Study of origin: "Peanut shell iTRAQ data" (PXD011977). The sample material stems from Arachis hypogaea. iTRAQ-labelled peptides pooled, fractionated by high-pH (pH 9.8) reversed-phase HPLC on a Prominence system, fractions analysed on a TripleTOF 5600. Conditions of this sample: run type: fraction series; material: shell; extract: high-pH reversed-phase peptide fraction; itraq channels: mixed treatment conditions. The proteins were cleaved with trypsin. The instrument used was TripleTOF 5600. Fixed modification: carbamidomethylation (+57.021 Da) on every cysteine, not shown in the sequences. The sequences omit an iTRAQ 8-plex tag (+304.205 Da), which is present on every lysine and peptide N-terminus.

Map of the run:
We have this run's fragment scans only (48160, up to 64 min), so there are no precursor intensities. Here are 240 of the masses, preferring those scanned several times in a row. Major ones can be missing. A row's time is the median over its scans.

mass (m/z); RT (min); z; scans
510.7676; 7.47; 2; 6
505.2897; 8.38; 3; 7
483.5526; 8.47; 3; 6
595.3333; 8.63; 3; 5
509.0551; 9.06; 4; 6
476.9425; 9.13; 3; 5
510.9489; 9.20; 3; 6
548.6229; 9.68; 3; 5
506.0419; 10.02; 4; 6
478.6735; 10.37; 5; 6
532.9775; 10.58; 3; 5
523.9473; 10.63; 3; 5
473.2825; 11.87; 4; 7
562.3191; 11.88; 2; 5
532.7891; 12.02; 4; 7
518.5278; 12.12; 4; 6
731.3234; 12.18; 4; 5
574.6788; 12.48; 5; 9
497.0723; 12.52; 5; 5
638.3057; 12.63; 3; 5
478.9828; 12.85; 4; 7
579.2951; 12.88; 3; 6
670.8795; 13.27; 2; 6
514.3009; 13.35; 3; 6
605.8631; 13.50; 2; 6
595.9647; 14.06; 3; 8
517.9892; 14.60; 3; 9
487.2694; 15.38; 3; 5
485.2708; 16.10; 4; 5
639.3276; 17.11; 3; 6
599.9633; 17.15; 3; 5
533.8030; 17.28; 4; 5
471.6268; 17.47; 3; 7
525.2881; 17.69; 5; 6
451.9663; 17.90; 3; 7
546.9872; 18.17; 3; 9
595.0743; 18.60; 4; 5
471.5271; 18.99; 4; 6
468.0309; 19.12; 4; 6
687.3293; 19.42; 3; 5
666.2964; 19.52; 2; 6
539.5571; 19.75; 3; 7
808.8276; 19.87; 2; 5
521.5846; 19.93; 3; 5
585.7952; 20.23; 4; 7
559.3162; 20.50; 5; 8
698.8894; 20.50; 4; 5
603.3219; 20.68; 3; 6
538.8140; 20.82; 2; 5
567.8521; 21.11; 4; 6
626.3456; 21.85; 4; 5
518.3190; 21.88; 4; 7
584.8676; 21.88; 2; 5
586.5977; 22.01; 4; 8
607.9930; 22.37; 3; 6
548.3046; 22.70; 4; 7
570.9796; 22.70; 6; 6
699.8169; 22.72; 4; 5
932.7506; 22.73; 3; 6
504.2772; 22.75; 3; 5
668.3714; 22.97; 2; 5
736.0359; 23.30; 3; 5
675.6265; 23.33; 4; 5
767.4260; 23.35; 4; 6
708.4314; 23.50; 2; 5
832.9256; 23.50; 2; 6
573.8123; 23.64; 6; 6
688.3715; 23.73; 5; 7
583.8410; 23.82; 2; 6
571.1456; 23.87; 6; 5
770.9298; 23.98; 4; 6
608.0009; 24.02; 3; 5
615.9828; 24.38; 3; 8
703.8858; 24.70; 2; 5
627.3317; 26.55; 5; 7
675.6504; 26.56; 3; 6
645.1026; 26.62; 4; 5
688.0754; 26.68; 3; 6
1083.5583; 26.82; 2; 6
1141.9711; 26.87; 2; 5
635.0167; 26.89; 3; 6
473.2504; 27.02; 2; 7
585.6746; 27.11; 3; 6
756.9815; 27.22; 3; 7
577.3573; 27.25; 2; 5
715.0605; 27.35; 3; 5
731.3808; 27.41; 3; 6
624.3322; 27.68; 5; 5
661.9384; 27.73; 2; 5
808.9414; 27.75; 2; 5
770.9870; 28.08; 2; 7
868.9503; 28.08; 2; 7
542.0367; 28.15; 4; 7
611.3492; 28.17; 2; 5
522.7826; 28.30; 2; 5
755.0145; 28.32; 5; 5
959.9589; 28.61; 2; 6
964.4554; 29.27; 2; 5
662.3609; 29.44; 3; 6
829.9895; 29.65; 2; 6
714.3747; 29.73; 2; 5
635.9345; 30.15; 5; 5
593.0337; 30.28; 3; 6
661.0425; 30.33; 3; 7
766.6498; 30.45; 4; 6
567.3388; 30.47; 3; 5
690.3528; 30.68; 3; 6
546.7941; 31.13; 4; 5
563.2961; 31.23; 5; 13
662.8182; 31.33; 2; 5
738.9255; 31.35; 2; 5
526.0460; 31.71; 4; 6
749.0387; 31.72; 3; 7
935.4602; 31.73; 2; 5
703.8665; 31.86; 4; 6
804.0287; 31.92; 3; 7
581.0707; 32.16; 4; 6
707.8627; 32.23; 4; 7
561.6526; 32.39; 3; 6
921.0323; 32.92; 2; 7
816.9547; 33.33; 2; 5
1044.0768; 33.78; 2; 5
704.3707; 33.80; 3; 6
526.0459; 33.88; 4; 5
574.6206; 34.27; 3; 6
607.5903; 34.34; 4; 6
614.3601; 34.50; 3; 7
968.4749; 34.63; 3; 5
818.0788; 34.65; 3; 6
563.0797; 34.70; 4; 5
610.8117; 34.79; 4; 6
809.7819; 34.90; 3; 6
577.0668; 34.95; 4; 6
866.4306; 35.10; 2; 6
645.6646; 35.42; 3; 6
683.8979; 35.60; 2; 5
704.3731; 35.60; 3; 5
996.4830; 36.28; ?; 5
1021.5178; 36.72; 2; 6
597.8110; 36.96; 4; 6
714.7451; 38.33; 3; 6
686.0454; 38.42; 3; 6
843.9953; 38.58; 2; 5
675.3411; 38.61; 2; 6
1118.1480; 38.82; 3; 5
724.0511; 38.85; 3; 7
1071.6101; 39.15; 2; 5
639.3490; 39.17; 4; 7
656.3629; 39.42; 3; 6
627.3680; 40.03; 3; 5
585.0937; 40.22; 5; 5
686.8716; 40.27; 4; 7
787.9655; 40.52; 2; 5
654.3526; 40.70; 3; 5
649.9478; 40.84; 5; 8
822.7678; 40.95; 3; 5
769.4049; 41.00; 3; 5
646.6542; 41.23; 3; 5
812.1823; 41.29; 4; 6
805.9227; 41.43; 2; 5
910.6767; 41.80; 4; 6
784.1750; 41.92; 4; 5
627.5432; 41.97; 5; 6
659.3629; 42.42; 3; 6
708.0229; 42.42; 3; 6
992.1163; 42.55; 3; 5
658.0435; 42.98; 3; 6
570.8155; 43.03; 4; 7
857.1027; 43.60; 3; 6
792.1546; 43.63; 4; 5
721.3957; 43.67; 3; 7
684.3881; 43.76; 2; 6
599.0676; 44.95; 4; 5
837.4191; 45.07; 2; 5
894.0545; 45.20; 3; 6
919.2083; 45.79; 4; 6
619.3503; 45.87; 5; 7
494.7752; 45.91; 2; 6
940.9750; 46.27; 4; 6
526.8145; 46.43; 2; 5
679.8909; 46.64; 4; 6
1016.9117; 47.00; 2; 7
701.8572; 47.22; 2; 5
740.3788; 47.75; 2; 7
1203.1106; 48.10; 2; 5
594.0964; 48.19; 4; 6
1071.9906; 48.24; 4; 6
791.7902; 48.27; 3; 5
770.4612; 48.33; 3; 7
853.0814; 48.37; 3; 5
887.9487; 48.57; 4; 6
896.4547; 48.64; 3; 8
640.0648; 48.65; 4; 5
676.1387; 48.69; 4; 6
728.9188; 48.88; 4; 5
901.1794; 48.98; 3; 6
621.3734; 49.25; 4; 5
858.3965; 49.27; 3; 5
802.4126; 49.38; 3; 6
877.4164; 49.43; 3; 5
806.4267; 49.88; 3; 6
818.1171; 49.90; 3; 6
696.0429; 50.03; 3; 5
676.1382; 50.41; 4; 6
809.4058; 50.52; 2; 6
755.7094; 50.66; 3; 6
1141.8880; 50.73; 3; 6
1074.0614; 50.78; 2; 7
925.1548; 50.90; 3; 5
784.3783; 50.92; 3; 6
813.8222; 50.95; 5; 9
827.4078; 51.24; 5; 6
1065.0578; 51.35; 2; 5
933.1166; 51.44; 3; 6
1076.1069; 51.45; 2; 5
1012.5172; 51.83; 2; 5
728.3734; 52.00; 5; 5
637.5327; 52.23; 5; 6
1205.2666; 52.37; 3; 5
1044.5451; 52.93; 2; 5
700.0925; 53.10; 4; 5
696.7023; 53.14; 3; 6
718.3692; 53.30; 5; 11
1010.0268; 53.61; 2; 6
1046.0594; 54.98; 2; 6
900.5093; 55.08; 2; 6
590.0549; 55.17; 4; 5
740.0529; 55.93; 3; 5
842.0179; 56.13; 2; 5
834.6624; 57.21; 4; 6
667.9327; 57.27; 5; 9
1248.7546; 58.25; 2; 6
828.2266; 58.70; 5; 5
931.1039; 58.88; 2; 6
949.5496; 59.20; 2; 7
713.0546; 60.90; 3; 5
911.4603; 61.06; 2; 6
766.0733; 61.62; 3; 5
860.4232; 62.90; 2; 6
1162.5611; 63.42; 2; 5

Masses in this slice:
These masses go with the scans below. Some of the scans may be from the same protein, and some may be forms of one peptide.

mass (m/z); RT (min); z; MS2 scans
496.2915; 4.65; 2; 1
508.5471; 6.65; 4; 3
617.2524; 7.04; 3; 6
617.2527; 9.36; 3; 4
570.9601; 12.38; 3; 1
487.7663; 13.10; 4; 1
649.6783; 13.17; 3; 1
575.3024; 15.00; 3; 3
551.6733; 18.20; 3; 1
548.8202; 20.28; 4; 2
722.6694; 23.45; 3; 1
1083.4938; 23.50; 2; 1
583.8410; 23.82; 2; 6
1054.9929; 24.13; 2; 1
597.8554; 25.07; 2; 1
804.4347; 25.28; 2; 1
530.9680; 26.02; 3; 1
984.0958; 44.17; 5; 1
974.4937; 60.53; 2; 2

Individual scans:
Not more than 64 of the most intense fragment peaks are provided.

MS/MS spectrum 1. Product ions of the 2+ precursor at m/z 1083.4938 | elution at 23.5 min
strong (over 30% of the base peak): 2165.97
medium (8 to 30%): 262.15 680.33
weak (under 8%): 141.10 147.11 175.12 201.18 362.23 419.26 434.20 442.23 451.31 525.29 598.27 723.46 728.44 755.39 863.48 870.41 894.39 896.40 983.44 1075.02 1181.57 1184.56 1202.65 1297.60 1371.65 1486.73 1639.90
Peak annotations: 262.15 = y2; 434.20 = y4; 680.33 = y6; 896.40 = y8; 983.44 = y9; 1181.57 = y11; 362.23 = b1; 525.29 = b2; 755.39 = b4; 870.41 = b5; 1371.65 = b10; 894.39 = y16-NH3++; 1075.02 = parent-NH3++
Matches:
1. GYTEDDVVSTDFVGDSR - 99%

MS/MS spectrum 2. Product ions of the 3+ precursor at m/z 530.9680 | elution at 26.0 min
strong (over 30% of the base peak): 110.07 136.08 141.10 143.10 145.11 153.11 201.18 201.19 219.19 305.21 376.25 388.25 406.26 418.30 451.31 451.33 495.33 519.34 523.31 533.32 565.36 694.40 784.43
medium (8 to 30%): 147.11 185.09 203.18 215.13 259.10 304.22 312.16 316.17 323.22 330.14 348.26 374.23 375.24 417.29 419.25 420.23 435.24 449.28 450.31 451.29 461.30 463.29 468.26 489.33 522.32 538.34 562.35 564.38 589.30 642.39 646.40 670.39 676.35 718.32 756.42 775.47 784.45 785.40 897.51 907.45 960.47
Peak annotations: 451.31 = y1; 565.36 = y2; 694.40 = y3; 376.25 = b1; 523.31 = b2; 670.39 = b3; 784.43 = b4; 897.51 = b5; 495.33 = a2; 642.39 = a3
Matches:
1. AFFNLENK - 99%

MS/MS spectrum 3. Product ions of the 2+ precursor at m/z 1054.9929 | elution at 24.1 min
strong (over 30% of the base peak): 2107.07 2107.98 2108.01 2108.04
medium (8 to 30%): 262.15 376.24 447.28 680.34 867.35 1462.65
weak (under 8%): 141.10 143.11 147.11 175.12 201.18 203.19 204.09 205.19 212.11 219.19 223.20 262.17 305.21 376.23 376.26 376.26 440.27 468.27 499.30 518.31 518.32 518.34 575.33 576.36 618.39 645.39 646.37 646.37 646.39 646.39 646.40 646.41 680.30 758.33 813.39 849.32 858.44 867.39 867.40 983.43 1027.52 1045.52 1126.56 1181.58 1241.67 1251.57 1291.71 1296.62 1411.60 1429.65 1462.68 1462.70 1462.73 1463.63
Against scan 1, this peptide measures about 57.00 Da lighter. Recurring here: that scan's y2, y6, y9 and y11. Moved by the same mass: that scan's b5 to 813.39 (b4 here).
Peak annotations: 175.12 = y1; 262.15 = y2; 680.34 = y6; 983.43 = y9; 1181.58 = y11; 1296.62 = y12; 468.27 = b1; 813.39 = b4; 1126.56 = b7; 1429.65 = b10; 305.21 = whole tag
Matches:
1. YTEDDVVSTDFVGDSR - 70%

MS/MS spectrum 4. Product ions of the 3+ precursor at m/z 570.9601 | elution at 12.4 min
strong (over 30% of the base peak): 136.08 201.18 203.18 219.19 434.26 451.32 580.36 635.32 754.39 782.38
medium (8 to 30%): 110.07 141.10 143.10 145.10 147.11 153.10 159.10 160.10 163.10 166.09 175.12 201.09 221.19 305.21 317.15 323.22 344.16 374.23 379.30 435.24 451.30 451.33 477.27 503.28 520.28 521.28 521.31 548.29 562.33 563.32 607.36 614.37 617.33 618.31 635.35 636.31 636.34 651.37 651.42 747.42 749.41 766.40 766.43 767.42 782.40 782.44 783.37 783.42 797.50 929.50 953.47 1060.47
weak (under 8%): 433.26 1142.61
Peak annotations: 451.32 = y1; 580.36 = y2; 766.43 = y4; 929.50 = y5; 434.26 = b1; 521.28 = b2; 635.32 = b3; 782.40 = b4; 1060.47 = b6; 749.41 = y4-NH3; 503.28 = b2-H2O; 617.33 = b3-H2O; 618.31 = b3-NH3; 136.08 = immonium Y
Matches:
1. ESNFYDAEK - 99%

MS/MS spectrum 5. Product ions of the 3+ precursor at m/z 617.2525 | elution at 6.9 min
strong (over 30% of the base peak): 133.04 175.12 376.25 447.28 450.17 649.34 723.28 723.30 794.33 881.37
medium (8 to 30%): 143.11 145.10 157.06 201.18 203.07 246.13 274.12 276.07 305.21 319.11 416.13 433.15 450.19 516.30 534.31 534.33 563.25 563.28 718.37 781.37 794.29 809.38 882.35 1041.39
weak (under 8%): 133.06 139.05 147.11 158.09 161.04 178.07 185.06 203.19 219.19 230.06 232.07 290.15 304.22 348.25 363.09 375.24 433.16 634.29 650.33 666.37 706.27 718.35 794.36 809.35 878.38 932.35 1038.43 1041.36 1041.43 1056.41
Peak annotations: 175.12 = y1; 290.15 = y2; 450.17 = y3; 563.25 = y4; 723.30 = y5; 794.33 = y6; 881.37 = y7; 1041.39 = y8; 376.25 = b1; 447.28 = b2; 534.31 = b3; 649.34 = b4; 809.38 = b5; 158.09 = y1-NH3; 433.15 = y3-NH3; 706.27 = y5-NH3; 516.30 = b3-H2O; 1038.43 = b7-H2O; 348.25 = a1; 185.06 = int SD-H2O; 203.07 = int SD; 246.13 = int CI-CO; 274.12 = int CI; 276.07 = int DC; 133.04 = immonium C(cam)
Matches:
1. AASDCCSACICDR - 99%

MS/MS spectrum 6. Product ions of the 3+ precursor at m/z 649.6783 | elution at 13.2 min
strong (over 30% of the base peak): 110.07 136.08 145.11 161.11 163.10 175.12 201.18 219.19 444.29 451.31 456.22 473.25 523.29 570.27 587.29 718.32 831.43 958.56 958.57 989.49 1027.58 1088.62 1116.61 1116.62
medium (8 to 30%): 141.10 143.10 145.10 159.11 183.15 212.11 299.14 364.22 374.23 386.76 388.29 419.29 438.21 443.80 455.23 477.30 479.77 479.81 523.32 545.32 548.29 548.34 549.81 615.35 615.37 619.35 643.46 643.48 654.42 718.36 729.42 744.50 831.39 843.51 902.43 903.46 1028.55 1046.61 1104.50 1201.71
Peak annotations: 175.12 = y1; 473.25 = y4; 587.29 = y5; 718.32 = y6; 831.43 = y7; 989.49 = y9; 1104.50 = y10; 386.76 = b4++; 958.56 = b6; 1116.62 = b8; 615.37 = b9++; 455.23 = y4-H2O; 456.22 = y4-NH3; 570.27 = y5-NH3; 654.42 = b3-NH3; 1027.58 = b7-H2O; 1028.55 = b7-NH3; 549.81 = b8-H2O++; 643.46 = a3; 299.14 = int PNS
Matches:
1. RPITADSALMNPNSR - 99%

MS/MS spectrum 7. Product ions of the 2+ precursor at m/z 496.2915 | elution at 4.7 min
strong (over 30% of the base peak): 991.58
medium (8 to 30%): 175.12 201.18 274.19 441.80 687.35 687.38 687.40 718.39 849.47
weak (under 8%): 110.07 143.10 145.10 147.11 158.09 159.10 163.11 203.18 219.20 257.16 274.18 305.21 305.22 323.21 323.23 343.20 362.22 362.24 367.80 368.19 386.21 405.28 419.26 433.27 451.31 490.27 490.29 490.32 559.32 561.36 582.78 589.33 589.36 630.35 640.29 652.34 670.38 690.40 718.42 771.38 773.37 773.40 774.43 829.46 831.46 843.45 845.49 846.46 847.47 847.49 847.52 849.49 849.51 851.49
Peak annotations: 175.12 = y1; 559.32 = y5; 630.35 = y6; 433.27 = b2; 490.29 = b3; 589.36 = b4; 158.09 = y1-NH3; 257.16 = y2-NH3; 405.28 = a2; 561.36 = a4; 991.58 = parent; 305.21 = whole tag
Matches:
1. GAGVEVR - 99%

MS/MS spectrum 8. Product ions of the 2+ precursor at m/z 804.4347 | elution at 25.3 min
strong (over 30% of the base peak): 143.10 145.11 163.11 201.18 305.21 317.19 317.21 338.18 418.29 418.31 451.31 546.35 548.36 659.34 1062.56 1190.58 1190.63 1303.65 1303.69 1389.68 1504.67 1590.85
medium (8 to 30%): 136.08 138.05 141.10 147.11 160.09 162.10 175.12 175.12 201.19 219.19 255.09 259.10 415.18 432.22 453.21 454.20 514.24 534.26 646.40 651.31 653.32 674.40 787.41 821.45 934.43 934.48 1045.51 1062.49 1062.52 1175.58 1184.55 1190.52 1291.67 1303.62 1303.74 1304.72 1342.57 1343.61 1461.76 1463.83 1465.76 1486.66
Peak annotations: 175.12 = y1; 317.19 = y3; 432.22 = y4; 659.34 = y7; 787.41 = y8; 934.48 = y9; 1062.52 = y10; 1190.58 = y11; 418.29 = b1; 546.35 = b2; 1291.67 = b9; 415.18 = y4-NH3; 1045.51 = y10-NH3; 646.40 = a3; 305.21 = whole tag
Matches:
1. LQQFQGAVDAAR - 99%

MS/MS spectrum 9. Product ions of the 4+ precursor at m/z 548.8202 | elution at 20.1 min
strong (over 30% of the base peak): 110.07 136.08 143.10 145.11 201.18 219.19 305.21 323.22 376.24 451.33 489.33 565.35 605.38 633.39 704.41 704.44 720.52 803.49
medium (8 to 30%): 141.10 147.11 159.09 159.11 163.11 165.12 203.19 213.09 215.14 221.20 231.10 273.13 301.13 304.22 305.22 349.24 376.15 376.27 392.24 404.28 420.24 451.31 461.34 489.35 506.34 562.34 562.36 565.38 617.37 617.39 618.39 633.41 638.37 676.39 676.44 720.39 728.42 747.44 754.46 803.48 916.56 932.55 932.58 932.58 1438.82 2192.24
Peak annotations: 720.52 = y3; 932.58 = y5; 392.24 = y7+++; 1438.82 = y9; 376.24 = b1; 489.33 = b2; 617.39 = b3; 754.46 = b4; 461.34 = a2; 110.07 = immonium H; 136.08 = immonium Y; 305.21 = whole tag
Matches:
1. ALQHYTELPDIKR - 99%

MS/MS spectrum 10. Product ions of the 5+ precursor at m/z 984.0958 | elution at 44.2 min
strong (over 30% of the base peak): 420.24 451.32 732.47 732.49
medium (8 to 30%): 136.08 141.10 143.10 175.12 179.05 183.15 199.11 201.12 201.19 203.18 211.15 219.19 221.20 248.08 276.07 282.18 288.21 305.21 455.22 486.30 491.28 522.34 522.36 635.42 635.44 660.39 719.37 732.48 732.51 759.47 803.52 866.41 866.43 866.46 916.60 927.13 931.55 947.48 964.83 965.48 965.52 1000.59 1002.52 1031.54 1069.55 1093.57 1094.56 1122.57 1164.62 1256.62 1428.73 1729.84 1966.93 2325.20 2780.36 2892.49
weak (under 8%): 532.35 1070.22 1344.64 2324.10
Peak annotations: 451.32 = y1; 522.36 = y2; 635.44 = y3; 732.49 = y4; 803.52 = y5; 916.60 = y6; 1069.55 = y17++; 420.24 = b1; 491.28 = b2; 719.37 = b4; 866.43 = b5; 965.52 = b6; 1729.84 = b13; 2325.20 = b15; 927.13 = b19+++; 2892.49 = b20; 964.83 = b20+++; 1002.52 = b21+++; 1031.54 = b22+++; 947.48 = y15-H2O++; 136.08 = immonium Y; 305.21 = whole tag
Matches:
1. DAPMFVVGVNEHEYKPELDIISNASCTTNCLAPLAK - 90%

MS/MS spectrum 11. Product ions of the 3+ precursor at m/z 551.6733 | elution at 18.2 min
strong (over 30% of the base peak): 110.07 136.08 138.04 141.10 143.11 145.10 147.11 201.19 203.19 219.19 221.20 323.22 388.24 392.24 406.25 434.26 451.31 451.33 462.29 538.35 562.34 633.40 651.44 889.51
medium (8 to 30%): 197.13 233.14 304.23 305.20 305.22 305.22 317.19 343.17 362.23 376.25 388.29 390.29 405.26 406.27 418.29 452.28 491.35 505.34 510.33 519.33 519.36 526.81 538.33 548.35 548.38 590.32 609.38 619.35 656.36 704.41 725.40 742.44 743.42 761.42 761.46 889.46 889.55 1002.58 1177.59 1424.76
Peak annotations: 451.33 = y1; 538.35 = y2; 651.44 = y3; 406.27 = b1; 519.36 = b2; 633.40 = b3; 761.46 = b5; 889.51 = b6; 1002.58 = b7; 743.42 = b5-H2O; 491.35 = a2; 305.22 = whole tag
Matches:
1. TLNAGQIISK - 99%

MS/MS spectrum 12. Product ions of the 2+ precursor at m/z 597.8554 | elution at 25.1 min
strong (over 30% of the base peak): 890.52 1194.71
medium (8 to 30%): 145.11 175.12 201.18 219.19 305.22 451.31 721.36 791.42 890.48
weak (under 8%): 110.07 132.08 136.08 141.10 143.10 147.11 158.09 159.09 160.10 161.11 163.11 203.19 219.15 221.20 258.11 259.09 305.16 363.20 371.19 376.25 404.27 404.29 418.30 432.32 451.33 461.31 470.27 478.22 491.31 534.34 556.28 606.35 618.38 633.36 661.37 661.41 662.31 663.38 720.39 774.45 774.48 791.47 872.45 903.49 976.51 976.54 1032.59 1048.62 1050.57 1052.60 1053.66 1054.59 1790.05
Peak annotations: 175.12 = y1; 534.34 = y4; 663.38 = y5; 404.29 = b1; 461.31 = b2; 661.37 = b4; 774.45 = b5; 158.09 = y1-NH3; 305.16 = y2-NH3; 1194.71 = parent
Matches:
1. VGAELVFR - 90%

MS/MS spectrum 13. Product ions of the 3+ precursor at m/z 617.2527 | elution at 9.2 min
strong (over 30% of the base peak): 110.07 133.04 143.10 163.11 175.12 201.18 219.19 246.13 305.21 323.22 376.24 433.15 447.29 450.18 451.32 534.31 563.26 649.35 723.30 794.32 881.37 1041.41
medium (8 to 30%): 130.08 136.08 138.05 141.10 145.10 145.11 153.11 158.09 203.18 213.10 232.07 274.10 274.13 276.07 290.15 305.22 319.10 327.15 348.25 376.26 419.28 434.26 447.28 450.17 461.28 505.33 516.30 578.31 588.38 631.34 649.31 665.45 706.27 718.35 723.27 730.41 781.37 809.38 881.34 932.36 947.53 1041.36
The same precursor as scan 5, but 2 min later. The peaks in common include scan 5's b5, y1, y2, y3, y4, y5, y6 and y7.
Peak annotations: 175.12 = y1; 290.15 = y2; 450.18 = y3; 563.26 = y4; 723.30 = y5; 794.32 = y6; 881.37 = y7; 376.24 = b1; 447.29 = b2; 534.31 = b3; 649.35 = b4; 809.38 = b5; 158.09 = y1-NH3; 433.15 = y3-NH3; 706.27 = y5-NH3; 516.30 = b3-H2O; 631.34 = b4-H2O; 348.25 = a1; 133.04 = immonium C(cam)
Matches:
1. AASDCCSACICDR - 99%

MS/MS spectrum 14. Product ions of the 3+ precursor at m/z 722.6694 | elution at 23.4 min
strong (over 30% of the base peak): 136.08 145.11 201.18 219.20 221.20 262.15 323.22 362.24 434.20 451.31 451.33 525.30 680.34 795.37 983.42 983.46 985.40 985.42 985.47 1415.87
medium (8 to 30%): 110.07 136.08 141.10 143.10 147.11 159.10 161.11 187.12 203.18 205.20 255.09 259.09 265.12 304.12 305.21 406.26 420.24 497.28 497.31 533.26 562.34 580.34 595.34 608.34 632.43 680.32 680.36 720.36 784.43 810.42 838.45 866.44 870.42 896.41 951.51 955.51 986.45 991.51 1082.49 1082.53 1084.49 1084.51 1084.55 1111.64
Same neutral mass as scan 1, at another charge and at about the same time. Recurring here: scan 1's b1, b2, b5, y2, y4, y6 and y8.
Peak annotations: 262.15 = y2; 434.20 = y4; 533.26 = y5; 680.34 = y6; 795.37 = y7; 896.41 = y8; 362.24 = b1; 525.30 = b2; 870.42 = b5; 1084.51 = b7; 608.34 = b3-H2O; 497.31 = a2; 136.08 = immonium Y; 305.21 = whole tag
Matches:
1. GYTEDDVVSTDFVGDSR - 99%

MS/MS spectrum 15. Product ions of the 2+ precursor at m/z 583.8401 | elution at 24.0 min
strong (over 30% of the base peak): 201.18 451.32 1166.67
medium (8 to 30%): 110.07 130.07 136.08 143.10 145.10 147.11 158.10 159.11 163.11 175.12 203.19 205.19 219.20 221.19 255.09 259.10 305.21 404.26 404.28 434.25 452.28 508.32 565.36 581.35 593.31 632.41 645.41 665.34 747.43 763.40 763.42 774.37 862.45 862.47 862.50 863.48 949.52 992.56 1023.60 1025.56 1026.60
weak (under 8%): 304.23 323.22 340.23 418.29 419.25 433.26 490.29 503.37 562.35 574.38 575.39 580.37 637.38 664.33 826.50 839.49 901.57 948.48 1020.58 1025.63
Peak annotations: 175.12 = y1; 593.31 = y5; 664.33 = y6; 763.40 = y7; 404.28 = b1; 574.38 = b3; 645.41 = b4; 992.56 = b7; 1166.67 = parent; 305.21 = whole tag
Matches:
1. VVAAFAER - 90%

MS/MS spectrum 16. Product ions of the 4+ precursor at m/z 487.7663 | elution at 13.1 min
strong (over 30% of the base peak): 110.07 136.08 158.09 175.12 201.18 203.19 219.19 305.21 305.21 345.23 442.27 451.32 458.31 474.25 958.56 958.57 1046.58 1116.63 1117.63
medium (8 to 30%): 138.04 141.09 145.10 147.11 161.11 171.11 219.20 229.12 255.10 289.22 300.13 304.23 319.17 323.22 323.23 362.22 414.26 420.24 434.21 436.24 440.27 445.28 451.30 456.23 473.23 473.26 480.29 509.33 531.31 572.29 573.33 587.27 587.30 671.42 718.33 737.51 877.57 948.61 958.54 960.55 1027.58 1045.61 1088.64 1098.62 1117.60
Peak annotations: 175.12 = y1; 473.26 = y4; 587.30 = y5; 718.33 = y6; 958.56 = b6; 1045.61 = b7; 1116.63 = b8; 158.09 = y1-NH3; 456.23 = y4-NH3; 1027.58 = b7-H2O; 1098.62 = b8-H2O; 1088.64 = a8; 305.21 = whole tag; 1117.63 = b8 M+1
Matches:
1. RPITADSALMNPNSR at M+1 - 70%

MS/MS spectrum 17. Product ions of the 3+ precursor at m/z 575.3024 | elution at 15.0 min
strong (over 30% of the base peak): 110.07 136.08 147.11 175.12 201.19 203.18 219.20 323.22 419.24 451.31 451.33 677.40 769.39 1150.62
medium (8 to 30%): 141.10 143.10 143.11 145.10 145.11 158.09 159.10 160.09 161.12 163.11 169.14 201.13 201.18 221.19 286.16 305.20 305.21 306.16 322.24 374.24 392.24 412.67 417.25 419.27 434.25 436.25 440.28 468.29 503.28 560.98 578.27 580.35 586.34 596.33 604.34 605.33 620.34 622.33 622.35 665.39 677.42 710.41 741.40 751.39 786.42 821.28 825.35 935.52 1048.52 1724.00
Peak annotations: 451.31 = y1; 580.35 = y2; 677.40 = y3; 434.25 = b1; 622.33 = b3; 769.39 = b4; 503.28 = b2-H2O; 751.39 = b4-H2O; 741.40 = a4; 136.08 = immonium Y; 305.21 = whole tag
Matches:
1. ESTFYDPEK - 99%

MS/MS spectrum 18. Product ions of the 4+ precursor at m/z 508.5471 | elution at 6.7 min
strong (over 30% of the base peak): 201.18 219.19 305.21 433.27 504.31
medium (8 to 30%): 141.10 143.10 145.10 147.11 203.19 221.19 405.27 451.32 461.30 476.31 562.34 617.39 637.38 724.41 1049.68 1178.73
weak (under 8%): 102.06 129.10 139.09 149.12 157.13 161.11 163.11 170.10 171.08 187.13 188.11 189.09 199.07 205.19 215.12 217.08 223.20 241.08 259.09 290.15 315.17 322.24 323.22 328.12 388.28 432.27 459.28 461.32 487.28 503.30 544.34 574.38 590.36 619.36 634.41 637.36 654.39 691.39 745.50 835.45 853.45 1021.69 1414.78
Peak annotations: 451.32 = y1; 637.38 = y3; 724.41 = y4; 853.45 = y5; 1414.78 = y7; 433.27 = b1; 504.31 = b2; 617.39 = b3; 1049.68 = b4; 1178.73 = b5; 654.39 = b6++; 619.36 = y3-H2O; 835.45 = y5-H2O; 487.28 = b2-NH3; 405.27 = a1; 476.31 = a2; 1021.69 = a4; 544.34 = int KE-H2O; 562.34 = int KE; 691.39 = int KEE; 305.21 = whole tag
Matches:
1. QAIKEESEGK - 99%

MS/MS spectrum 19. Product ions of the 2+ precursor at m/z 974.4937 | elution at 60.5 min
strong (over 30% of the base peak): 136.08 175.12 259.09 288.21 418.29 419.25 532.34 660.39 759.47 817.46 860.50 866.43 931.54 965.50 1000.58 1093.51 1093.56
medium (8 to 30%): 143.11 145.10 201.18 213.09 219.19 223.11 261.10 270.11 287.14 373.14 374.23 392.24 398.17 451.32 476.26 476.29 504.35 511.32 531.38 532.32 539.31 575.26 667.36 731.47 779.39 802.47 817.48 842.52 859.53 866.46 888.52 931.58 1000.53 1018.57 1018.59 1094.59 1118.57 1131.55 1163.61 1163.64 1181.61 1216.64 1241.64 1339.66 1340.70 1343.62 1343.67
Peak annotations: 175.12 = y1; 476.26 = y4; 817.46 = y7; 1118.57 = y10; 392.24 = b1; 539.31 = b2; 667.36 = b3; 1131.55 = b7; 1343.67 = b9; 511.32 = a2; 965.50 = parent-H2O++
Matches:
1. SFQYVSDLVEGLMR - 90%
Apparently also in the isolation window: NLQVTASYPDGQSYQVSYNVDLR, 3+, precursor 974.48. Ions: 660.39 = b3; 779.39 = y6; 860.50 = b5; 866.43 = y7; 931.54 = b6; 1018.57 = b7

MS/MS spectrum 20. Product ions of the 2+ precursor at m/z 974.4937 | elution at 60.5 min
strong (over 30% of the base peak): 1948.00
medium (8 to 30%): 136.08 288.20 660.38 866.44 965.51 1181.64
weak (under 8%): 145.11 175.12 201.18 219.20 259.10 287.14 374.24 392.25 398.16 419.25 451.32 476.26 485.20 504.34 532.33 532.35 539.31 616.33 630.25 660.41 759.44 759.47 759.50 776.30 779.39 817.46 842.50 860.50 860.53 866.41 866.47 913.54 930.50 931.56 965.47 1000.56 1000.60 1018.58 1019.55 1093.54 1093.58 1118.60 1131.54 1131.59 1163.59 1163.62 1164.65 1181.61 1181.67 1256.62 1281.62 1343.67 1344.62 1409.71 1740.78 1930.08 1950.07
Same precursor as scan 19 and at about the same time. Recurring here: scan 19's b1, b2, b7, y4 and y7.
Peak annotations: 419.25 = y3; 476.26 = y4; 817.46 = y7; 1118.60 = y10; 1409.71 = y12; 392.25 = b1; 539.31 = b2; 1131.54 = b7; 965.51 = parent-H2O++; 1948.00 = parent; 136.08 = immonium Y
Matches:
1. SFQYVSDLVEGLMR - 90%
Apparently also in the isolation window: NLQVTASYPDGQSYQVSYNVDLR, 3+, precursor 974.48. Ions: 288.20 = y2; 759.47 = b4; 931.56 = b6; 1018.58 = b7; 1181.64 = b8; 1256.62 = y10

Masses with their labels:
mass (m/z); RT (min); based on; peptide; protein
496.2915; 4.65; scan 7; GAGVEVR; UDP-glucuronate decarboxylase (A0A445E5X8)
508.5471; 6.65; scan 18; QAIKEESEGK; Glyceraldehyde-3-phosphate dehydrogenase (A0A444XWG6)
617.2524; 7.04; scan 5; AASDCCSACICDR; Bowman-Birk type proteinase inhibitor B-II (A0A6B9V9B1)
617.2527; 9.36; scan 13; AASDCCSACICDR; Bowman-Birk type proteinase inhibitor B-II (A0A6B9V9B1)
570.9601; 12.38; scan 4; ESNFYDAEK; Clathrin heavy chain (A0A445C5B9)
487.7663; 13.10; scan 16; RPITADSALMNPNSR at M+1 (uncertain); Clathrin heavy chain (A0A445C5B9), if the peptide is right
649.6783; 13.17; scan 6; RPITADSALMNPNSR; Clathrin heavy chain (A0A445C5B9)
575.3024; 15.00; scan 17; ESTFYDPEK; a variant or close relative of Clathrin heavy chain (A0A445C5B9)
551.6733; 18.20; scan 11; TLNAGQIISK; Clathrin heavy chain (A0A445C5B9)
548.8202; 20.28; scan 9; ALQHYTELPDIKR; Clathrin heavy chain (A0A445C5B9)
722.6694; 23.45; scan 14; GYTEDDVVSTDFVGDSR; Glyceraldehyde-3-phosphate dehydrogenase (A0A444XWG6)
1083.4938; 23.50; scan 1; GYTEDDVVSTDFVGDSR; Glyceraldehyde-3-phosphate dehydrogenase (A0A444XWG6)
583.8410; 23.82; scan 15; VVAAFAER; Clathrin heavy chain (A0A445C5B9)
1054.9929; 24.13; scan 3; YTEDDVVSTDFVGDSR (uncertain); Glyceraldehyde-3-phosphate dehydrogenase (A0A444XWG6), if the peptide is right
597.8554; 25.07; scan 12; VGAELVFR; rRNA biogenesis protein RRP5 (A0A445E5L4)
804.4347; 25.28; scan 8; LQQFQGAVDAAR; Clathrin heavy chain (A0A445C5B9)
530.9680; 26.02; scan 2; AFFNLENK; rRNA biogenesis protein RRP5 (A0A445E5L4)
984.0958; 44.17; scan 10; DAPMFVVGVNEHEYKPELDIISNASCTTNCLAPLAK; Glyceraldehyde-3-phosphate dehydrogenase (A0A444XWG6)
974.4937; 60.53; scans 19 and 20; SFQYVSDLVEGLMR; UDP-glucuronate decarboxylase (A0A445E5X8)

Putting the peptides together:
- Scans 1, 10, 14 and 18: 3 peptides of Glyceraldehyde-3-phosphate dehydrogenase (Ahy_B08g088981, A0A444XWG6). These scans cover residues 129-164, 262-271 and 277-293 of its 336 residues. Scan 3 may belong here too.
- Scans 2 and 12: 2 peptides of rRNA biogenesis protein RRP5 (Ahy_A02g004987, A0A445E5L4). These scans cover residues 563-570 and 1797-1804 of its 2002 residues.
- Scans 4, 6, 8, 9, 11, 15 and 17: 7 peptides of Clathrin heavy chain (Ahy_A07g031850, A0A445C5B9) or of its close relatives. Scan 16 may belong here too.
- Scans 7, 19 and 20: 2 peptides of UDP-glucuronate decarboxylase (Ahy_A02g005030, A0A445E5X8). These scans cover residues 270-276 and 320-333 of its 428 residues.